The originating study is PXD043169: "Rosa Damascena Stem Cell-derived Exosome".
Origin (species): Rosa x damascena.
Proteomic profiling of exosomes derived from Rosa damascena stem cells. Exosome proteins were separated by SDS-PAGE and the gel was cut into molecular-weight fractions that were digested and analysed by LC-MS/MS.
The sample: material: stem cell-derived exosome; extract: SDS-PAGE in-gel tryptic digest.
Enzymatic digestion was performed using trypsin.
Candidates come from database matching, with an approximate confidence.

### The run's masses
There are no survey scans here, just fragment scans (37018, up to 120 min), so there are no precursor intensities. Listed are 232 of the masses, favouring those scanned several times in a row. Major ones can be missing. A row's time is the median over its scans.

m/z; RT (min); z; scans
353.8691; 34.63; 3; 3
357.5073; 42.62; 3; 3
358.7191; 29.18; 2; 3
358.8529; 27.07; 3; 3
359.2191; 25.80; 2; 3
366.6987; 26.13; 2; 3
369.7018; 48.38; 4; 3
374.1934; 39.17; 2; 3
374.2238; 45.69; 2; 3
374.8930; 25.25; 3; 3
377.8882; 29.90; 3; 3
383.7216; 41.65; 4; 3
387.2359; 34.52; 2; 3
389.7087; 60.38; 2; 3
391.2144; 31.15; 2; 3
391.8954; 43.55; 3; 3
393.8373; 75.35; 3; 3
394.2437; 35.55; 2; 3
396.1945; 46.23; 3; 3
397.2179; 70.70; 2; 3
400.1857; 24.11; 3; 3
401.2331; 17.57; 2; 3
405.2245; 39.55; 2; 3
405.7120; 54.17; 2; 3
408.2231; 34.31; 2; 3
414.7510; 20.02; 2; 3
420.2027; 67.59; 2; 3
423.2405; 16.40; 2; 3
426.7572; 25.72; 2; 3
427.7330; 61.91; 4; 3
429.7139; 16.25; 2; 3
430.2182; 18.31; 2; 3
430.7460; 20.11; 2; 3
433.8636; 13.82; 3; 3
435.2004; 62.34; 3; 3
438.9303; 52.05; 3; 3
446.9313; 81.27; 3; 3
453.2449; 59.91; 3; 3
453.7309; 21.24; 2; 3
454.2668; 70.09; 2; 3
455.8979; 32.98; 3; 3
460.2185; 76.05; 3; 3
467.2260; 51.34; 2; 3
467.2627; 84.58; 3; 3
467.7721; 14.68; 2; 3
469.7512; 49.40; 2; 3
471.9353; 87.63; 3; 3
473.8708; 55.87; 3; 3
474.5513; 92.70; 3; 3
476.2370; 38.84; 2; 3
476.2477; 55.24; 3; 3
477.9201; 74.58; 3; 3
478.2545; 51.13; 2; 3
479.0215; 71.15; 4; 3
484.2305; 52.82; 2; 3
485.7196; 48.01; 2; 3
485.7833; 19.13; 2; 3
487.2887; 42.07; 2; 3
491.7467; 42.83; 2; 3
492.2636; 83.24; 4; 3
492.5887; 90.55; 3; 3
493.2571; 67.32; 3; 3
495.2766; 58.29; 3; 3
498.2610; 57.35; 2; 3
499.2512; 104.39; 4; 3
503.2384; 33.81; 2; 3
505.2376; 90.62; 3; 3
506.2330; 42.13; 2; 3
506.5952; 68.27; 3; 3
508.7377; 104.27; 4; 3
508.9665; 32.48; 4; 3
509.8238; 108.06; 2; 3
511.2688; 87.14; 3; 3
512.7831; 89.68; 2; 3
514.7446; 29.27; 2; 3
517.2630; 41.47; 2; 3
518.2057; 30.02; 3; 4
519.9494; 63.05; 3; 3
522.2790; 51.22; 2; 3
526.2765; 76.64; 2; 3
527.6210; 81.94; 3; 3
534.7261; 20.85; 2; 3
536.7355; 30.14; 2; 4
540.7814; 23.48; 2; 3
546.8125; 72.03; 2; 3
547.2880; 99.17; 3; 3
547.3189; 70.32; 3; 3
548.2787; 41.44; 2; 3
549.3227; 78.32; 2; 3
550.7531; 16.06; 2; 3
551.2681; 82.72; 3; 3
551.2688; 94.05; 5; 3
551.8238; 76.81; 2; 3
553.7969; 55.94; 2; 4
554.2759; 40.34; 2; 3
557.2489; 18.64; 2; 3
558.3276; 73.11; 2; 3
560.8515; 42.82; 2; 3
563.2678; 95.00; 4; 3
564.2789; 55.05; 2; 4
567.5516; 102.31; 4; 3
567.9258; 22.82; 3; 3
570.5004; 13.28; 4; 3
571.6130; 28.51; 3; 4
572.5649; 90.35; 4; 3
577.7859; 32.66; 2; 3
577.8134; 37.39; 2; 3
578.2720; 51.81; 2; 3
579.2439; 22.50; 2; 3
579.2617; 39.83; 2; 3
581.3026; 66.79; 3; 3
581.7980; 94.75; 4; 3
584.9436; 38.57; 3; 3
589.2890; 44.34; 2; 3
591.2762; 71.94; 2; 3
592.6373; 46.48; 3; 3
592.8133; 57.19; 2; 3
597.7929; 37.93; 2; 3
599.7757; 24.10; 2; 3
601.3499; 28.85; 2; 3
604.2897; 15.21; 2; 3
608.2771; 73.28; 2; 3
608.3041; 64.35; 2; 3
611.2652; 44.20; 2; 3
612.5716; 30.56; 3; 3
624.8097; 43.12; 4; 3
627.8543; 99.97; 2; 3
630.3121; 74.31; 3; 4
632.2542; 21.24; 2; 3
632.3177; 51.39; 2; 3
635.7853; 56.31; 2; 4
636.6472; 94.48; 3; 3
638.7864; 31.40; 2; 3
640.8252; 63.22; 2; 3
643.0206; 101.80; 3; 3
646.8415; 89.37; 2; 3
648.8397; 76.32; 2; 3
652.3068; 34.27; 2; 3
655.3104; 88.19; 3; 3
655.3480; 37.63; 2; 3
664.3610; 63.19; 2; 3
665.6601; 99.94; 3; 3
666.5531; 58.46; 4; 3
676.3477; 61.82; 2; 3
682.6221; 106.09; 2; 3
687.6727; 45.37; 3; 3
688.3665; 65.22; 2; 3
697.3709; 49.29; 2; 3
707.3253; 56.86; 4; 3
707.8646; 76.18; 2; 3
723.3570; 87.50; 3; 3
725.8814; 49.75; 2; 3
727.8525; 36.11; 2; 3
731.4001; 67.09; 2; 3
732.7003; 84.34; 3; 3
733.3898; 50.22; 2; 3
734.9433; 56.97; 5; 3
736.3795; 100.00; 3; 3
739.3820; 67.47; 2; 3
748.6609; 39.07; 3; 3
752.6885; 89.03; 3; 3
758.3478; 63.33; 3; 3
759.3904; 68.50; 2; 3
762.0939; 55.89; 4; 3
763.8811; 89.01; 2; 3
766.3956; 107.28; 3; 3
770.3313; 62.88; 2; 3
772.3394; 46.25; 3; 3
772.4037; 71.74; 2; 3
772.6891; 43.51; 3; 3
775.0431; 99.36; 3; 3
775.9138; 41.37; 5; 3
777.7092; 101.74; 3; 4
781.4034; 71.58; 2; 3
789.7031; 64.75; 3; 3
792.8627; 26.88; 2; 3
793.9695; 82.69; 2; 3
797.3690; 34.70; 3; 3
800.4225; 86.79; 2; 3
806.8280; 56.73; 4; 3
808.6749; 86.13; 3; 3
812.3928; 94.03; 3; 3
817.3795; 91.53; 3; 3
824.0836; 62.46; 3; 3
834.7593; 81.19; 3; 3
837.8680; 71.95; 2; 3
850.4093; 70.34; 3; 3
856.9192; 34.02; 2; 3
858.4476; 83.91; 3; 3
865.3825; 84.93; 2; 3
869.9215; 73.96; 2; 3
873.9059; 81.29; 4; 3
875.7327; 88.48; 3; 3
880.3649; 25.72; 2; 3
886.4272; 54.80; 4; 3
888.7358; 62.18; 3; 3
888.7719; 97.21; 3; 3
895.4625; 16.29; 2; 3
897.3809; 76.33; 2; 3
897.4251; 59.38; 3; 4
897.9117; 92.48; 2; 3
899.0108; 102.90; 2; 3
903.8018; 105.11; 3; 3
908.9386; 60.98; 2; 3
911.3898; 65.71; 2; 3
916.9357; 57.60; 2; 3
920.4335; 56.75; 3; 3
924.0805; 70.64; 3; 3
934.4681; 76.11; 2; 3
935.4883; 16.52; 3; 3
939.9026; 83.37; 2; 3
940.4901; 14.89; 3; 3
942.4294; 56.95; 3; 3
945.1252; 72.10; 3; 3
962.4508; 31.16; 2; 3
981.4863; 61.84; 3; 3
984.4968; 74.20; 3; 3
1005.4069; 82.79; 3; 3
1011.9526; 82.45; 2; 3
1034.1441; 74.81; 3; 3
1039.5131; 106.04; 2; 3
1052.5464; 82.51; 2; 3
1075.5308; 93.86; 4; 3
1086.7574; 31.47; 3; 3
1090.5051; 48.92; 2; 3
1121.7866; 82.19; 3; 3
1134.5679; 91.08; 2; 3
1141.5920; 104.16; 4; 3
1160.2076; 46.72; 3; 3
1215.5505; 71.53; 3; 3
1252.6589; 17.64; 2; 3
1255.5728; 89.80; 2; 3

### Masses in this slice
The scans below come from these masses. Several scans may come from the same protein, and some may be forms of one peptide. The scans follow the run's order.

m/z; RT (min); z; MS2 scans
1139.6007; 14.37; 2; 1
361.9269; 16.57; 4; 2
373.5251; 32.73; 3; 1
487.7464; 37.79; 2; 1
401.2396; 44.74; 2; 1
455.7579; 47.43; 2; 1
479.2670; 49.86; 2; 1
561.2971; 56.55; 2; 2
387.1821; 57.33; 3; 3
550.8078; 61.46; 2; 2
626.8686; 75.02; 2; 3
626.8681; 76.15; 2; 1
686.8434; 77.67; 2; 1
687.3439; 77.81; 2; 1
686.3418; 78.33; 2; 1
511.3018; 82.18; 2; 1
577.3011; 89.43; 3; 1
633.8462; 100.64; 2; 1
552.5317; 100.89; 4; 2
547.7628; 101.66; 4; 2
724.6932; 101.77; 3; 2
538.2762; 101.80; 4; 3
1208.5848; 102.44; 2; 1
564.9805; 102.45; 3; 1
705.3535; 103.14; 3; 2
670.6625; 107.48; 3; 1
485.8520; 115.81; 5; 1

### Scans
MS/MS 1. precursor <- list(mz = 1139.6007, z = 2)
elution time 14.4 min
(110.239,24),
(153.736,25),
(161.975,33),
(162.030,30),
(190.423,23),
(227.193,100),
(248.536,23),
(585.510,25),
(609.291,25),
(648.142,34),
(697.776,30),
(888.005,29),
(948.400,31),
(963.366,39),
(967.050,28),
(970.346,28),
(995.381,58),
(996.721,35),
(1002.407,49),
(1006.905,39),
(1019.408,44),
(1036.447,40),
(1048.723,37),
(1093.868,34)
ID: no peptide assigned

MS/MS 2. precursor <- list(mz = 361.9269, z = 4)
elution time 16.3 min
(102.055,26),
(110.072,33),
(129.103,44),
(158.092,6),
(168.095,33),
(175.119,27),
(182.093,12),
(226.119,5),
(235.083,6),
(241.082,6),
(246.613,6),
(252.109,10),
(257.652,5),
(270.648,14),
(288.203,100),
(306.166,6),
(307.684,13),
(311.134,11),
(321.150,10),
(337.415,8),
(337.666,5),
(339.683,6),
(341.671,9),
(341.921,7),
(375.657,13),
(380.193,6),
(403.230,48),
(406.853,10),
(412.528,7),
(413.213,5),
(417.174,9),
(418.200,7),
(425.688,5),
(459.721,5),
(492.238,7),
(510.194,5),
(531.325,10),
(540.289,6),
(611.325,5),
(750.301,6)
ID: KNHEEEM(ox)KDLR, 99%
Peak labels:
175.119: y1
288.203: y2
403.230: y3
531.325: y4
339.683: y5 2+
158.092: y1-NH3
257.652: y4-NH3 2+
307.684: y5-CH4SO 2+
459.721: y7-H2O 2+
226.119: b2-NH3
182.093: b3-NH3 2+
246.613: b4-NH3 2+
311.134: b5-NH3 2+
750.301: b6-NH3
375.657: b6-NH3 2+
252.109: internal NH
510.194: internal NHEE
102.055: imm(E)
110.072: imm(H)

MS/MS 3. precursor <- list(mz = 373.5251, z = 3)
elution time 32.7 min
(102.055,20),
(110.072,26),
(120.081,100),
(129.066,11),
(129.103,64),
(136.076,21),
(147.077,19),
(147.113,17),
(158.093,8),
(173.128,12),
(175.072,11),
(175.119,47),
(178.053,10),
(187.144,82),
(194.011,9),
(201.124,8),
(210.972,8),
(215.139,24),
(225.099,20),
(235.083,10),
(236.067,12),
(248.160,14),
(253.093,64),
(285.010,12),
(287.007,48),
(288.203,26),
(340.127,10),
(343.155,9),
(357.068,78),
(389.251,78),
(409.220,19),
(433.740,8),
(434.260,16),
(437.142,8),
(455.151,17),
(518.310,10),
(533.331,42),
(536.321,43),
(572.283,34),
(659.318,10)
ID: DHSDKFTIR, 99%
Peak labels:
175.119: y1
288.203: y2
389.251: y3
536.321: y4
433.740: y7 2+
253.093: b2
340.127: b3
455.151: b4
158.093: y1-NH3
518.310: y4-H2O
235.083: b2-H2O
437.142: b4-H2O
225.099: a2
187.144: internal TI-CO
215.139: internal TI
110.072: imm(H)
120.081: imm(F)

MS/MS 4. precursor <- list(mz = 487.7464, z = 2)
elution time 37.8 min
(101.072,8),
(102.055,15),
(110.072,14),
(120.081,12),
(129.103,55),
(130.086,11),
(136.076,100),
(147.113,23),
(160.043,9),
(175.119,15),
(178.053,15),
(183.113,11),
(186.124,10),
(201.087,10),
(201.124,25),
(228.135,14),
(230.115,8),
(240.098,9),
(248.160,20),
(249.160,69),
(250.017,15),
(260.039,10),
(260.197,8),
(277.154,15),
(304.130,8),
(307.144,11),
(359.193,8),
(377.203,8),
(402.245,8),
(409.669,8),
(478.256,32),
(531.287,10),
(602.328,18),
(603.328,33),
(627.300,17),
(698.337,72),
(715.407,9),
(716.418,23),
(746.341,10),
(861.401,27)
ID: LYASYETK, 99%
Peak labels:
147.113: y1
248.160: y2
377.203: y3
627.300: y5
698.337: y6
861.401: y7
277.154: b2
129.103: y1-H2O
130.086: y1-NH3
359.193: y3-H2O
249.160: a2
102.055: imm(E)
136.076: imm(Y)
Probable co-eluting peptide: QEIAEINR/2 at m/z 486.76, with y1 175.119, y3 402.245, y4 531.287, y5 602.328, y6 715.407

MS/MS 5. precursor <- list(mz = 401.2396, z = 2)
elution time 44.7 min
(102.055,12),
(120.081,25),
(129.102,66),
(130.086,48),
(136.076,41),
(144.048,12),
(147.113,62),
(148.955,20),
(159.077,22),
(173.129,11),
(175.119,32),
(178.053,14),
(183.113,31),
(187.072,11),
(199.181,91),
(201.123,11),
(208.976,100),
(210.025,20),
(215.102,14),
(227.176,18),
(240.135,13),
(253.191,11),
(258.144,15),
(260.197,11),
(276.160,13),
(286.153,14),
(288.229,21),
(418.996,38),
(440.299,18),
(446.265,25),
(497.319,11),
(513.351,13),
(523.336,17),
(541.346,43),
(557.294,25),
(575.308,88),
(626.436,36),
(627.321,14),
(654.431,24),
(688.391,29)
ID: LIEGIEK, 20%; LIEGLEK, 20%; LLEGLEK, 20%; ILEGLEK, 20%
I/L variants: identical fragment masses.
Peak labels for the first candidate:
147.113: y1
276.160: y2
446.265: y4
575.308: y5
688.391: y6
227.176: b2
129.102: y1-H2O
130.086: y1-NH3
258.144: y2-H2O
557.294: y5-H2O
199.181: a2
102.055: imm(E)

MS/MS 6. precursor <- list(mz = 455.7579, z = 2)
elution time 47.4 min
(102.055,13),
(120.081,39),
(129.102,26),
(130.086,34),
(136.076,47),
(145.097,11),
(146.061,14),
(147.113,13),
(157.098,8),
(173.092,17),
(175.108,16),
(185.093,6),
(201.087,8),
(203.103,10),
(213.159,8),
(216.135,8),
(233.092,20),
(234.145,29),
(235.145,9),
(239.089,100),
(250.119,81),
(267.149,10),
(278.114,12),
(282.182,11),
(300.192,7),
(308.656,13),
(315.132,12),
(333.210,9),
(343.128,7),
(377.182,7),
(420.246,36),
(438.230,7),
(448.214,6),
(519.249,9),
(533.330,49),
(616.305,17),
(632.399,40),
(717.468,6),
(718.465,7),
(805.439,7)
ID: NYVLSVSK with an M+1 precursor, 99%
Peak labels:
147.113: y1
234.145: y2
333.210: y3
420.246: y4
533.330: y5
632.399: y6
278.114: b2
377.182: b3
129.102: y1-H2O
130.086: y1-NH3
216.135: y2-H2O
250.119: a2
213.159: internal VL
282.182: internal VLS-H2O
300.192: internal VLS
136.076: imm(Y)

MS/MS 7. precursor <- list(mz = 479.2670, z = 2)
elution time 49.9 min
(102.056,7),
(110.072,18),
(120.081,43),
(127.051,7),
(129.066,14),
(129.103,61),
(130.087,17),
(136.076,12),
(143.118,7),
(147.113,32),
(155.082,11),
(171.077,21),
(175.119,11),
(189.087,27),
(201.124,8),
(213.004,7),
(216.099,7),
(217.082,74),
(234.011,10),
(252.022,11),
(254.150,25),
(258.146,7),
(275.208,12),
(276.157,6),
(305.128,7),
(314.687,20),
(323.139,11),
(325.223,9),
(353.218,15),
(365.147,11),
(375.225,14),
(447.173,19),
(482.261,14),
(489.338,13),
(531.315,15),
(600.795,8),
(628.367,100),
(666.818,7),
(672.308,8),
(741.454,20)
ID: TDLPGVVEK, 99%
Peak labels:
147.113: y1
276.157: y2
375.225: y3
531.315: y5
628.367: y6
314.687: y6 2+
741.454: y7
217.082: b2
129.103: y1-H2O
130.087: y1-NH3
258.146: y2-H2O
189.087: a2
155.082: internal PG
254.150: internal PGV
353.218: internal PGVV
482.261: internal PGVVE
102.056: imm(E)

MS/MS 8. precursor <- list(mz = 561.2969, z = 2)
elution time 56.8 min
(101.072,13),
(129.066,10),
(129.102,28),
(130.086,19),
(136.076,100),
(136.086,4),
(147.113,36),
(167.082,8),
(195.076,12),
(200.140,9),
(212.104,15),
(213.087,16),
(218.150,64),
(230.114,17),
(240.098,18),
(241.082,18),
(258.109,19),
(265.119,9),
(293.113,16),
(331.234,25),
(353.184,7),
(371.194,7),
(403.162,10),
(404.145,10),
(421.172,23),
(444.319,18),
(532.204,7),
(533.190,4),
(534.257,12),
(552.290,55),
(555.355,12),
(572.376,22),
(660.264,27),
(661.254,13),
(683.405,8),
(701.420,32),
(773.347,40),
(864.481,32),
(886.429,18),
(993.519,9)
ID: QEYEQLIAK, 99%
Peak labels:
147.113: y1
218.150: y2
331.234: y3
444.319: y4
572.376: y5
701.420: y6
864.481: y7
993.519: y8
258.109: b2
421.172: b3
129.102: y1-H2O
130.086: y1-NH3
200.140: y2-H2O
555.355: y5-NH3
683.405: y6-H2O
240.098: b2-H2O
241.082: b2-NH3
403.162: b3-H2O
404.145: b3-NH3
532.204: b4-H2O
533.190: b4-NH3
660.264: b5-H2O
773.347: b6-H2O
886.429: b7-H2O
101.072: a1
230.114: a2
552.290: precursor-H2O 2+
265.119: internal EY-CO
293.113: internal EY
353.184: internal EQL-H2O
371.194: internal EQL
534.257: internal YEQL
136.076: imm(Y)

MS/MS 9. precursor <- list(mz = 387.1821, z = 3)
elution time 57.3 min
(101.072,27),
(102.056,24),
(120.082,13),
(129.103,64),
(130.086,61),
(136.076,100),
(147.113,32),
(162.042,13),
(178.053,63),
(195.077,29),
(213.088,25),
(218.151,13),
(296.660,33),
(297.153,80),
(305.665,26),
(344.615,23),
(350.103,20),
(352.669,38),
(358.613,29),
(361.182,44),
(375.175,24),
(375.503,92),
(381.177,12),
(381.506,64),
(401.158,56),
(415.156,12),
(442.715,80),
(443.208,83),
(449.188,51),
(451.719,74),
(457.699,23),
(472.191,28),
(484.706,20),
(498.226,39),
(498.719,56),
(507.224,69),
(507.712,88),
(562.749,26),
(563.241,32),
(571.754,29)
ID: QEYEQLIAK with a calcium ion in place of two protons (+37.947 Da); the site is not settled, 30%; something unlisted, 70%
Peak labels:
147.113: y1
218.151: y2
451.719: y7 2+
129.103: y1-H2O
130.086: y1-NH3
361.182: y6-H2O 2+
442.715: y7-H2O 2+
443.208: y7-NH3 2+
101.072: a1
381.177: precursor-H2O 3+
381.506: precursor-NH3 3+
102.056: imm(E)
136.076: imm(Y)

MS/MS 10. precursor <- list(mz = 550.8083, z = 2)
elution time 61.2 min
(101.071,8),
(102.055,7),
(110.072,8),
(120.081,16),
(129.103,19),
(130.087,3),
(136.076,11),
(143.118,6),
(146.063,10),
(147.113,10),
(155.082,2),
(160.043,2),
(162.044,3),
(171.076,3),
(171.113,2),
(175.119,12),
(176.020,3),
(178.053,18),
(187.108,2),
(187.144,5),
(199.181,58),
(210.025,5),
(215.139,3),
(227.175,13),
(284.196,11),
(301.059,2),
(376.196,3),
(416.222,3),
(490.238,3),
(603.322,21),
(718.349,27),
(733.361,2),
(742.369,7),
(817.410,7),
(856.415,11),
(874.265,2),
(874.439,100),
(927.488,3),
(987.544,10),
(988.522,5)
ID: IIGVDLNSNR, 99%
Peak labels:
175.119: y1
376.196: y3
490.238: y4
603.322: y5
718.349: y6
817.410: y7
874.439: y8
227.175: b2
284.196: b3
199.181: a2
143.118: internal IG-CO
171.113: internal IG

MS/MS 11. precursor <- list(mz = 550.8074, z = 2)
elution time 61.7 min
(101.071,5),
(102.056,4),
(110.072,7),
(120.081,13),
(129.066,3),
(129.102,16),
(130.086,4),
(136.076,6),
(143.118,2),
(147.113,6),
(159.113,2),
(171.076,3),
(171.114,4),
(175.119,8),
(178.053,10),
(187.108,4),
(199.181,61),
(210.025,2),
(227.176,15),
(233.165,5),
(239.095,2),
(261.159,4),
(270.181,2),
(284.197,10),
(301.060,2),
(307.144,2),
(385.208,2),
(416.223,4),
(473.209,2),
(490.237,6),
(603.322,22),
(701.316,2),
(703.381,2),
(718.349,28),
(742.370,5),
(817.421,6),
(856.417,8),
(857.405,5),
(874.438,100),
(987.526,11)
Same precursor as scan 10. Recurring here: scan 10's b2, b3, y1, y4, y5, y6, y7 and y8.
ID: IIGVDLNSNR, 99%
Peak labels:
175.119: y1
490.237: y4
603.322: y5
718.349: y6
817.421: y7
874.438: y8
987.526: y9
227.176: b2
284.197: b3
473.209: y4-NH3
701.316: y6-NH3
857.405: y8-NH3
199.181: a2
143.118: internal IG-CO
171.114: internal IG
270.181: internal IGV
385.208: internal IGVD

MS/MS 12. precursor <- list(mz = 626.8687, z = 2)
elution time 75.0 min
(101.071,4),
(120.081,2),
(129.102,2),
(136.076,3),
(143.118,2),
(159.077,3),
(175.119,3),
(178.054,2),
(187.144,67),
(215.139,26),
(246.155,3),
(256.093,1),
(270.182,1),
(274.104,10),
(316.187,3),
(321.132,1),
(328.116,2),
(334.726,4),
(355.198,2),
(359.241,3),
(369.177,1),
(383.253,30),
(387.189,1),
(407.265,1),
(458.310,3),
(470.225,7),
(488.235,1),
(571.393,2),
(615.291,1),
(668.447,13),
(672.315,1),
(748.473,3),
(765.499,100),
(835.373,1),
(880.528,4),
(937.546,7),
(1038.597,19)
ID: TLTGDPPLVIAR, 99%
Peak labels:
175.119: y1
246.155: y2
359.241: y3
458.310: y4
571.393: y5
668.447: y6
334.726: y6 2+
765.499: y7
383.253: y7 2+
880.528: y8
937.546: y9
1038.597: y10
215.139: b2
316.187: b3
488.235: b5
748.473: y7-NH3
355.198: b4-H2O
470.225: b5-H2O
187.144: a2
159.077: internal TG
256.093: internal TGD-H2O
274.104: internal TGD
387.189: internal LTGD
407.265: internal PPLV

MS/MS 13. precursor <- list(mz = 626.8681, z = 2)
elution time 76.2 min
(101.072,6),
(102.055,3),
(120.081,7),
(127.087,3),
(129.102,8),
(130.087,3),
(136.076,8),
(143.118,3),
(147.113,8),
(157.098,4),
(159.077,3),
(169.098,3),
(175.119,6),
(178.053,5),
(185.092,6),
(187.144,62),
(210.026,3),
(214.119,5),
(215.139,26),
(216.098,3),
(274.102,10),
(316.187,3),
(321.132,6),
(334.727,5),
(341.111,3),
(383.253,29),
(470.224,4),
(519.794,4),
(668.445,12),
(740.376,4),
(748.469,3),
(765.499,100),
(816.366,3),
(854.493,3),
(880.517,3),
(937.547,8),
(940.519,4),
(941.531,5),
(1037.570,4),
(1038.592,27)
The same precursor as scan 12. The peaks in common include that scan's b3, y1, y6, y6 2+, y7, y7 2+, y9 and y10.
ID: TLTGDPPLVIAR, 99%
Peak labels:
175.119: y1
668.445: y6
334.727: y6 2+
765.499: y7
383.253: y7 2+
937.547: y9
1038.592: y10
215.139: b2
316.187: b3
748.469: y7-NH3
470.224: b5-H2O
187.144: a2
159.077: internal TG
274.102: internal TGD

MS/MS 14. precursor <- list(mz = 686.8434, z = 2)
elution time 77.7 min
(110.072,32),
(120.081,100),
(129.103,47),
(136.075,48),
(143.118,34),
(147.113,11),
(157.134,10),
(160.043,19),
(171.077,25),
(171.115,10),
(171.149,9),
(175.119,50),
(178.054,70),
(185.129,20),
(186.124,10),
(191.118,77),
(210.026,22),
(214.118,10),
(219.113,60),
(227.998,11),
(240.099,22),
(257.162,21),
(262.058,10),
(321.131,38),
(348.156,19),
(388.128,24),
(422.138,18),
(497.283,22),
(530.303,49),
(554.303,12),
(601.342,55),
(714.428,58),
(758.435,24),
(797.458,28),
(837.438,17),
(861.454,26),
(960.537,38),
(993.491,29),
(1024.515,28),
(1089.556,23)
ID: AFEYM(ox)LAGQGIR with an M+1 precursor, 99%
Peak labels:
175.119: y1
530.303: y5
601.342: y6
714.428: y7
861.454: y8
1024.515: y9
219.113: b2
348.156: b3
797.458: y8-CH4SO
191.118: a2
143.118: internal GI-CO
157.134: internal LA-CO
171.115: internal GI
185.129: internal LA
120.081: imm(F)
136.075: imm(Y)

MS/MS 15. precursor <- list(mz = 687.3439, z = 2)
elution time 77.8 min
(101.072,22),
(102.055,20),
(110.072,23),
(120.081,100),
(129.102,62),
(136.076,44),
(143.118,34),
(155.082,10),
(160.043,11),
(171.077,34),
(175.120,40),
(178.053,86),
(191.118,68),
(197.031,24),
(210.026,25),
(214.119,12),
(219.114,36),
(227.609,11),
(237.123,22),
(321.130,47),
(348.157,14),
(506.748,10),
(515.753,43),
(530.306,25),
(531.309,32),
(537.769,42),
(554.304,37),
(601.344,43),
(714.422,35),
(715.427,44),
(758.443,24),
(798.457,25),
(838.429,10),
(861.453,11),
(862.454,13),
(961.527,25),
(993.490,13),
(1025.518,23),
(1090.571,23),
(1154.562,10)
ID: AFEYM(ox)LAGQGIR with an M+2 precursor, 99%
Peak labels:
175.120: y1
530.306: y5
601.344: y6
714.422: y7
219.114: b2
348.157: b3
191.118: a2
101.072: imm(Q)
102.055: imm(E)
120.081: imm(F)
136.076: imm(Y)
531.309: y5 iso1
715.427: y7 iso1

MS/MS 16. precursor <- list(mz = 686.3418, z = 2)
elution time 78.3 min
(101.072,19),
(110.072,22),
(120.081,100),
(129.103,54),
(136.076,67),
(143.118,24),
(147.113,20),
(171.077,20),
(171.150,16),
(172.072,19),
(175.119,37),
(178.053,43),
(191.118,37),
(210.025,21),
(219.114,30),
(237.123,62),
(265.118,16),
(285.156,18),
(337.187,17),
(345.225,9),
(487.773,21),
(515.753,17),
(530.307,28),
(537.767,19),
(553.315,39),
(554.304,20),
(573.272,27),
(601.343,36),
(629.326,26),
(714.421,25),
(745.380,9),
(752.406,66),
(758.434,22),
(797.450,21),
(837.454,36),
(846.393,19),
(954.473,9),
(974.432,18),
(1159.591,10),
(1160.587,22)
ID: AFEYM(ox)LAGQGIR, 90%
Peak labels:
175.119: y1
345.225: y3
530.307: y5
601.343: y6
714.421: y7
219.114: b2
191.118: a2
101.072: imm(Q)
120.081: imm(F)
136.076: imm(Y)

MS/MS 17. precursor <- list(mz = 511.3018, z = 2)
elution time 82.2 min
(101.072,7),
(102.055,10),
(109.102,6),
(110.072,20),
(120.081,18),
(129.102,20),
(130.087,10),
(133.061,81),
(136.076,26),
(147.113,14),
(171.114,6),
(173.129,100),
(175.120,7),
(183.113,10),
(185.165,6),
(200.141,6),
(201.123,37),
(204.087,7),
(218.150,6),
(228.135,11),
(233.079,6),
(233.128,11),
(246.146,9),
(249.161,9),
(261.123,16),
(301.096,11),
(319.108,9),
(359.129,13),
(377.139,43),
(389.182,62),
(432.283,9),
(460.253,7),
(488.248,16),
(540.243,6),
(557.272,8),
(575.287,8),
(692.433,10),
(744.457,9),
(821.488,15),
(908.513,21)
ID: LSEFLTLAK, 99%
Peak labels:
147.113: y1
218.150: y2
432.283: y4
692.433: y6
821.488: y7
908.513: y8
201.123: b2
129.102: y1-H2O
130.087: y1-NH3
200.141: y2-H2O
183.113: b2-H2O
173.129: a2
102.055: imm(E)
120.081: imm(F)

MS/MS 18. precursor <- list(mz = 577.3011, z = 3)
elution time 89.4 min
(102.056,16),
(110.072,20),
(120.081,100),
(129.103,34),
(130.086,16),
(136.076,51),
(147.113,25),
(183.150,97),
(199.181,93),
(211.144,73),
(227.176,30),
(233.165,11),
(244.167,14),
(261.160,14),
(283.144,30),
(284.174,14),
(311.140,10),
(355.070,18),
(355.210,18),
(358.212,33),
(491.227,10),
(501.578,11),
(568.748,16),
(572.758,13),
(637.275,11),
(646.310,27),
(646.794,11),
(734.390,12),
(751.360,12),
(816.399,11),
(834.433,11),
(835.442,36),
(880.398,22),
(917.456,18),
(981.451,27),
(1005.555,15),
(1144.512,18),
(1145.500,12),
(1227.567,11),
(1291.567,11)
ID: LLPLFYTSM(ox)YQAHK with an M+2 precursor, 99%
Peak labels:
147.113: y1
284.174: y2
355.210: y3
880.398: y7
981.451: y8
491.227: y8 2+
1144.512: y9
572.758: y9 2+
1291.567: y10
751.360: y12 2+
227.176: b2
129.103: y1-H2O
130.086: y1-NH3
816.399: y7-CH4SO
917.456: y8-CH4SO
199.181: a2
183.150: internal LP-CO
211.144: internal LP
233.165: internal LF-CO
261.160: internal LF
283.144: internal FY-CO
311.140: internal FY
358.212: internal PLF
110.072: imm(H)
120.081: imm(F)
136.076: imm(Y)

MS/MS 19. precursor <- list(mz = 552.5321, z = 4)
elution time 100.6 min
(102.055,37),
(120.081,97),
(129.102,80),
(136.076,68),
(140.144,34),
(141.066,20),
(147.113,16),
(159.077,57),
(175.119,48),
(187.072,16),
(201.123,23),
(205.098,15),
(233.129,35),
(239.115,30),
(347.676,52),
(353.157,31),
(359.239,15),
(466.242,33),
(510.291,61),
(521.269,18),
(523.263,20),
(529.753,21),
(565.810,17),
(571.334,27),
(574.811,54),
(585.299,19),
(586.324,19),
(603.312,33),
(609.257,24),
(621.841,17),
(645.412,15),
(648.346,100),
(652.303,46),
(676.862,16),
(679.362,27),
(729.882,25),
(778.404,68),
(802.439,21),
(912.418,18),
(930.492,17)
ID: THNLE(cam)PYFESFINNLRR, 70%; something unlisted, 30%
Peak labels:
175.119: y1
510.291: y8 2+
574.811: y9 2+
648.346: y10 2+
729.882: y11 2+
778.404: y12 2+
239.115: b2
353.157: b3
466.242: b4
652.303: b5
912.418: b7
565.810: y9-H2O 2+
102.055: imm(E)
120.081: imm(F)
136.076: imm(Y)

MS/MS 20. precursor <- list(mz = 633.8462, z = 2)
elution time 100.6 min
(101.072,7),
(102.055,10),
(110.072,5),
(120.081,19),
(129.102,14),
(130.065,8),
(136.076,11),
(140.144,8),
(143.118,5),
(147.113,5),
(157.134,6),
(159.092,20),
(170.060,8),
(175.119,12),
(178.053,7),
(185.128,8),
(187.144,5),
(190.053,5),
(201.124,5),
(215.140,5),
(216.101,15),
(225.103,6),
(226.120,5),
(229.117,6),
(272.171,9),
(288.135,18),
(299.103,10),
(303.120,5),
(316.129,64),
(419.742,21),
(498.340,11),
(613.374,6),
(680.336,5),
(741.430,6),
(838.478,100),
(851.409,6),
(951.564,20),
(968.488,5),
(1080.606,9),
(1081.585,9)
ID: WEIPQDLLPR, 99%
Peak labels:
175.119: y1
272.171: y2
498.340: y4
613.374: y5
741.430: y6
838.478: y7
419.742: y7 2+
951.564: y8
1080.606: y9
316.129: b2
288.135: a2
201.124: internal DL-CO
226.120: internal PQ
229.117: internal DL
101.072: imm(Q)
102.055: imm(E)
159.092: imm(W)

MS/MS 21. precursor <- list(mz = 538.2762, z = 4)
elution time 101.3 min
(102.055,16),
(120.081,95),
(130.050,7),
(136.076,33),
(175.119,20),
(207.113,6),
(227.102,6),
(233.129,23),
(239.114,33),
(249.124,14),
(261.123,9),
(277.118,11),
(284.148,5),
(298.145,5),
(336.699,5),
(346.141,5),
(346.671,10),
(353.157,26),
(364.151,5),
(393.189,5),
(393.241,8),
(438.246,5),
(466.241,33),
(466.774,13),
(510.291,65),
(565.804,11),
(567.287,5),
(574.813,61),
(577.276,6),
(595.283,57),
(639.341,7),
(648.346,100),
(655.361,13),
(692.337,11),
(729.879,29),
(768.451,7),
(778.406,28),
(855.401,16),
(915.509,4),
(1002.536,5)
ID: THNLEPYFESFINNLRR, 99%
Peak labels:
175.119: y1
336.699: y5 2+
393.241: y6 2+
466.774: y7 2+
510.291: y8 2+
574.813: y9 2+
648.346: y10 2+
729.879: y11 2+
778.406: y12 2+
239.114: b2
353.157: b3
466.241: b4
595.283: b5
298.145: b5 2+
692.337: b6
346.671: b6 2+
855.401: b7
655.361: y5-NH3
768.451: y6-NH3
915.509: y7-NH3
565.804: y9-H2O 2+
639.341: y10-H2O 2+
577.276: b5-H2O
438.246: a4
567.287: a5
227.102: internal EP
233.129: internal PY-CO
249.124: internal FE-CO
261.123: internal PY
277.118: internal FE
346.141: internal FES-H2O
364.151: internal FES
102.055: imm(E)
120.081: imm(F)
136.076: imm(Y)

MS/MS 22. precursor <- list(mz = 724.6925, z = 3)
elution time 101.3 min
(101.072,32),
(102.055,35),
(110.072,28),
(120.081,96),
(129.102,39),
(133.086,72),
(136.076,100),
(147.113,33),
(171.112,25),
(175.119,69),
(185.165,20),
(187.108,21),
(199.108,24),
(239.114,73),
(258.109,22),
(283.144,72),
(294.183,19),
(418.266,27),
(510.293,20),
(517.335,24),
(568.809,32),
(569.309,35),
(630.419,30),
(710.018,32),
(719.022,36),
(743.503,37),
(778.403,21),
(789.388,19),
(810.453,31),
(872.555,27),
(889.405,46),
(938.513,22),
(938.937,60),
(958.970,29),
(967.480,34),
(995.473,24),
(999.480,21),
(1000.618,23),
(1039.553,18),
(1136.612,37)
ID: THNLEPYFESFINNLRR plus a sodium ion in place of a proton (+21.982 Da), site not determined, 40%; something unlisted, 60%
Peak labels:
175.119: y1
510.293: y8 2+
778.403: y12 2+
967.480: y15 2+
239.114: b2
999.480: b16 2+
958.970: y15-NH3 2+
719.022: precursor-NH3 3+
102.055: imm(E)
110.072: imm(H)
120.081: imm(F)
136.076: imm(Y)

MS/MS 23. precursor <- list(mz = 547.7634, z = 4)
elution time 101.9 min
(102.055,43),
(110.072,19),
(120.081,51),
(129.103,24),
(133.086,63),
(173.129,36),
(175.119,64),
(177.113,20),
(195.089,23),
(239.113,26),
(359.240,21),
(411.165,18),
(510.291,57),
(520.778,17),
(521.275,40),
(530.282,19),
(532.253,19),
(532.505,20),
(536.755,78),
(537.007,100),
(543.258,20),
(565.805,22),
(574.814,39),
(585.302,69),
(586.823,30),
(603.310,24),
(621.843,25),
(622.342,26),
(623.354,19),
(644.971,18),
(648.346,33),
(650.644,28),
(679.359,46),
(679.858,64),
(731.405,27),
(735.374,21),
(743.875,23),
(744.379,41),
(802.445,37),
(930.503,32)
ID: THNLEPYFESFINNLRR with a calcium ion in place of two protons (+37.947 Da); the site is not settled, 40%; something unlisted, 60%
Peak labels:
175.119: y1
510.291: y8 2+
574.814: y9 2+
648.346: y10 2+
650.644: y15 3+
239.113: b2
565.805: y9-H2O 2+
543.258: precursor-H2O 4+
102.055: imm(E)
110.072: imm(H)
120.081: imm(F)

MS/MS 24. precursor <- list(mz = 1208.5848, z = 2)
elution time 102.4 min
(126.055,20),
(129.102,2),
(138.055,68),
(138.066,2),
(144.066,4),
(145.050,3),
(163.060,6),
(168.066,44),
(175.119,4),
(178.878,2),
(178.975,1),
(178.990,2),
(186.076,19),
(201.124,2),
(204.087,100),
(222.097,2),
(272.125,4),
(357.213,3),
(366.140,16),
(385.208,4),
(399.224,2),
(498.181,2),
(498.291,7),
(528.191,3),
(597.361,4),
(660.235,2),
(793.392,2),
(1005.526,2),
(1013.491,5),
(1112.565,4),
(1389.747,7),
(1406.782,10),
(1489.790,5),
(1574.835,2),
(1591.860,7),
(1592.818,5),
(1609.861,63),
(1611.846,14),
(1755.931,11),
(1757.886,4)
ID: not identified

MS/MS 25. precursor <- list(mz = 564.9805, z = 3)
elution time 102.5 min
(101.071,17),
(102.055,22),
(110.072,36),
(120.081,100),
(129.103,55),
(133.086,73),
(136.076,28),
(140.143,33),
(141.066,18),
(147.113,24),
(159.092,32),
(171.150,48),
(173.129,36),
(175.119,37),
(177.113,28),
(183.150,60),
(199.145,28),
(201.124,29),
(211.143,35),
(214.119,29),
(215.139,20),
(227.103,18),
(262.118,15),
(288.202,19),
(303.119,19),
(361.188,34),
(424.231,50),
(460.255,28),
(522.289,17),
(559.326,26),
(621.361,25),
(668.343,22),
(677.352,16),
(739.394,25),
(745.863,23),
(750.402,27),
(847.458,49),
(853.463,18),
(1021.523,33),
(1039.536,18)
ID: VVVNFISSPEVN(deam)FLK, 95%
Peak labels:
147.113: y1
522.289: y4
621.361: y5
750.402: y6
847.458: y7
424.231: y7 2+
1021.523: y9
199.145: b2
559.326: b5
129.103: y1-H2O
739.394: y13-NH3 2+
171.150: a2
361.188: internal VNF
460.255: internal VVNF
102.055: imm(E)
120.081: imm(F)

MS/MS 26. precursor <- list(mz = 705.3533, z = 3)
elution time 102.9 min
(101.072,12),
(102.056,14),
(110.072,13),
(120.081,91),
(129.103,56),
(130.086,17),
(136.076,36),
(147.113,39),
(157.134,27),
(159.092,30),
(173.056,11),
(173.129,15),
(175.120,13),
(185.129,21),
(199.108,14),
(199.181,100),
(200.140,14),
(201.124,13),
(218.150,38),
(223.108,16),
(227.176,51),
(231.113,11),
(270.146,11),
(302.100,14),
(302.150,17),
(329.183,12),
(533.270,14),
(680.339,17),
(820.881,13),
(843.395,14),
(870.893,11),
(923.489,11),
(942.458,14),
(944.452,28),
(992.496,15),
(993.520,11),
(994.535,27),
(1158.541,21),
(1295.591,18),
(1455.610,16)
ID: ILFTALC(cam)HTDVYFWEAK, 99%
Peak labels:
147.113: y1
218.150: y2
533.270: y4
680.339: y5
843.395: y6
942.458: y7
1158.541: y9
1295.591: y10
1455.610: y11
870.893: y14 2+
944.452: y15 2+
227.176: b2
129.103: y1-H2O
130.086: y1-NH3
200.140: y2-H2O
201.124: y2-NH3
329.183: y3-H2O
199.181: a2
157.134: internal AL-CO
185.129: internal AL
102.056: imm(E)
110.072: imm(H)
120.081: imm(F)
136.076: imm(Y)
159.092: imm(W)

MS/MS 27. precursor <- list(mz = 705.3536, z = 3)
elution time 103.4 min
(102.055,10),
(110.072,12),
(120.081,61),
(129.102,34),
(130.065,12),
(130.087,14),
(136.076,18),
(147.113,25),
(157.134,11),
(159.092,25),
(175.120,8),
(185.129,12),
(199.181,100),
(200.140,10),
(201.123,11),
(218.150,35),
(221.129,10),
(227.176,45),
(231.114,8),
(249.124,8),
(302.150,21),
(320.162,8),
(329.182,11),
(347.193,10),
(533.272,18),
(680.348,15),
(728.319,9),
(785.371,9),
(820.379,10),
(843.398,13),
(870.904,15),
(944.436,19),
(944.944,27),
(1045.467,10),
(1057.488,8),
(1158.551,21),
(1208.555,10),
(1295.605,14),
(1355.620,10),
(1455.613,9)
Same precursor as scan 26. Shared peaks include scan 26's y4, y5, y6, y9, y10, y11, y14 2+ and y15 2+.
ID: ILFTALC(cam)HTDVYFWEAK, 99%
Peak labels:
147.113: y1
218.150: y2
347.193: y3
533.272: y4
680.348: y5
843.398: y6
1057.488: y8
1158.551: y9
1295.605: y10
1455.613: y11
728.319: y11 2+
820.379: y13 2+
870.904: y14 2+
944.436: y15 2+
227.176: b2
129.102: y1-H2O
130.087: y1-NH3
200.140: y2-H2O
201.123: y2-NH3
329.182: y3-H2O
199.181: a2
157.134: internal AL-CO
185.129: internal AL
221.129: internal FT-CO
231.114: internal FT-H2O
249.124: internal FT
302.150: internal FTA-H2O
320.162: internal FTA
102.055: imm(E)
110.072: imm(H)
120.081: imm(F)
136.076: imm(Y)
159.092: imm(W)
944.944: y15 2+ iso1

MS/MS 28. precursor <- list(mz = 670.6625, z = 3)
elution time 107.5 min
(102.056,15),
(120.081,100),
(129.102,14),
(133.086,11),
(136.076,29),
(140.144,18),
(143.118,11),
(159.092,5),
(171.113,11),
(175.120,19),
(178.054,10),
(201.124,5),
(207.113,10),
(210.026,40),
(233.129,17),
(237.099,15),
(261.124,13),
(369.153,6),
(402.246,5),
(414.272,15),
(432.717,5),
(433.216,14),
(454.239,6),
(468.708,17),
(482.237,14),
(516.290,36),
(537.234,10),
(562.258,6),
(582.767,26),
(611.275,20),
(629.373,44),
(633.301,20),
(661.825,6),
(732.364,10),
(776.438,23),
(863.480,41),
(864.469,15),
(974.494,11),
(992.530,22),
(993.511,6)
ID: TH(ox)NLEPYFESFINNLR, 75%; something unlisted, 25%
Peak labels:
175.120: y1
402.246: y3
516.290: y4
629.373: y5
776.438: y6
863.480: y7
992.530: y8
369.153: b3
482.237: b4
611.275: b5
974.494: y8-H2O
237.099: b2-H2O
454.239: a4
233.129: internal PY-CO
261.124: internal PY
537.234: internal EPYF
102.056: imm(E)
120.081: imm(F)
136.076: imm(Y)

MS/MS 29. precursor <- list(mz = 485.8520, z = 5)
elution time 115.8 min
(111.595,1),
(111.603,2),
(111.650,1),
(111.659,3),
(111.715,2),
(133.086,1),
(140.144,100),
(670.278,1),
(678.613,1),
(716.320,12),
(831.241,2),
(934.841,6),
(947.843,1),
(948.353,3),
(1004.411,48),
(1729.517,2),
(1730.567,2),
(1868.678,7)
ID: no confident match

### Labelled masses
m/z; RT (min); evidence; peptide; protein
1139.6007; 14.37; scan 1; no label; -
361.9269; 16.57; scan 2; KNHEEEM(ox)KDLR; -
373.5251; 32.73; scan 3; DHSDKFTIR; alpha-glucosidase (A0A2P6Q6T1)
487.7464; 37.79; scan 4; LYASYETK; alpha-glucosidase (A0A2P6Q6T1)
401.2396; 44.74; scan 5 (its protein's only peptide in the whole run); LIEGIEK (I or L uncertain); Putative P-loop containing nucleoside triphosphate hydrolase, leucine-rich repeat domain, L (A0A2P6RGG6) (rests on one peptide)
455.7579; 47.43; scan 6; NYVLSVSK with an M+1 precursor; glycerophosphodiester phosphodiesterase (A0A2P6QGL1)
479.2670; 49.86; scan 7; TDLPGVVEK; a variant or close relative of Alcohol dehydrogenase (A0A2P6SBJ8)
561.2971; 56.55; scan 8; QEYEQLIAK; -
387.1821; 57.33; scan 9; QEYEQLIAK, carrying a calcium ion in place of two protons (+37.947 Da) at an undetermined site (only a guess); -
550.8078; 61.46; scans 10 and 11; IIGVDLNSNR; Alcohol dehydrogenase (A0A2P6SBJ8)
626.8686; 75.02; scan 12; TLTGDPPLVIAR; glycerophosphodiester phosphodiesterase (A0A2P6QGL1)
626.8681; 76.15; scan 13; TLTGDPPLVIAR; glycerophosphodiester phosphodiesterase (A0A2P6QGL1)
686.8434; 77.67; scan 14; AFEYM(ox)LAGQGIR with an M+1 precursor; Alcohol dehydrogenase (A0A2P6SBJ8)
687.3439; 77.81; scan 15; AFEYM(ox)LAGQGIR with an M+2 precursor; Alcohol dehydrogenase (A0A2P6SBJ8)
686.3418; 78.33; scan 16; AFEYM(ox)LAGQGIR; Alcohol dehydrogenase (A0A2P6SBJ8)
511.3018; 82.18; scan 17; LSEFLTLAK; glycerophosphodiester phosphodiesterase (A0A2P6QGL1)
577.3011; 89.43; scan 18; LLPLFYTSM(ox)YQAHK with an M+2 precursor; alpha-glucosidase (A0A2P6Q6T1)
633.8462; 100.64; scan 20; WEIPQDLLPR; alpha-glucosidase (A0A2P6Q6T1)
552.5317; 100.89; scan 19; THNLE(cam)PYFESFINNLRR (uncertain); -
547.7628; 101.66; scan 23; THNLEPYFESFINNLRR, carrying a calcium ion in place of two protons (+37.947 Da) at an undetermined site (only a guess); -
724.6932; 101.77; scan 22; THNLEPYFESFINNLRR plus a sodium ion in place of a proton (+21.982 Da), site not determined (only a guess); -
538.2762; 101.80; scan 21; THNLEPYFESFINNLRR; -
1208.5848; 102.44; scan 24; no label; -
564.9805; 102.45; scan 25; VVVNFISSPEVN(deam)FLK; glycerophosphodiester phosphodiesterase (A0A2P6QGL1)
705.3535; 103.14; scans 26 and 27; ILFTALC(cam)HTDVYFWEAK; Alcohol dehydrogenase (A0A2P6SBJ8)
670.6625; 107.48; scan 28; TH(ox)NLEPYFESFINNLR (uncertain); -
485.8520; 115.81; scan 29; no label; -

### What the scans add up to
- Scans 3, 4, 18 and 20: 4 peptides of alpha-glucosidase (RchiOBHm_Chr5g0018581, A0A2P6Q6T1, Rosa chinensis). These scans cover residues 77-84, 99-108, 603-611 and 634-647 of its 894 residues.
- Scans 6, 12, 13, 17 and 25: 4 peptides of glycerophosphodiester phosphodiesterase (RchiOBHm_Chr5g0056171, A0A2P6QGL1, Rosa chinensis). These scans cover residues 31-42, 184-191, 193-207 and 472-480 of its 752 residues.
- Scans 7, 10, 11, 14, 15, 16, 26 and 27: 4 peptides of Alcohol dehydrogenase (RchiOBHm_Chr1g0331561, A0A2P6SBJ8, Rosa chinensis) or of its close relatives.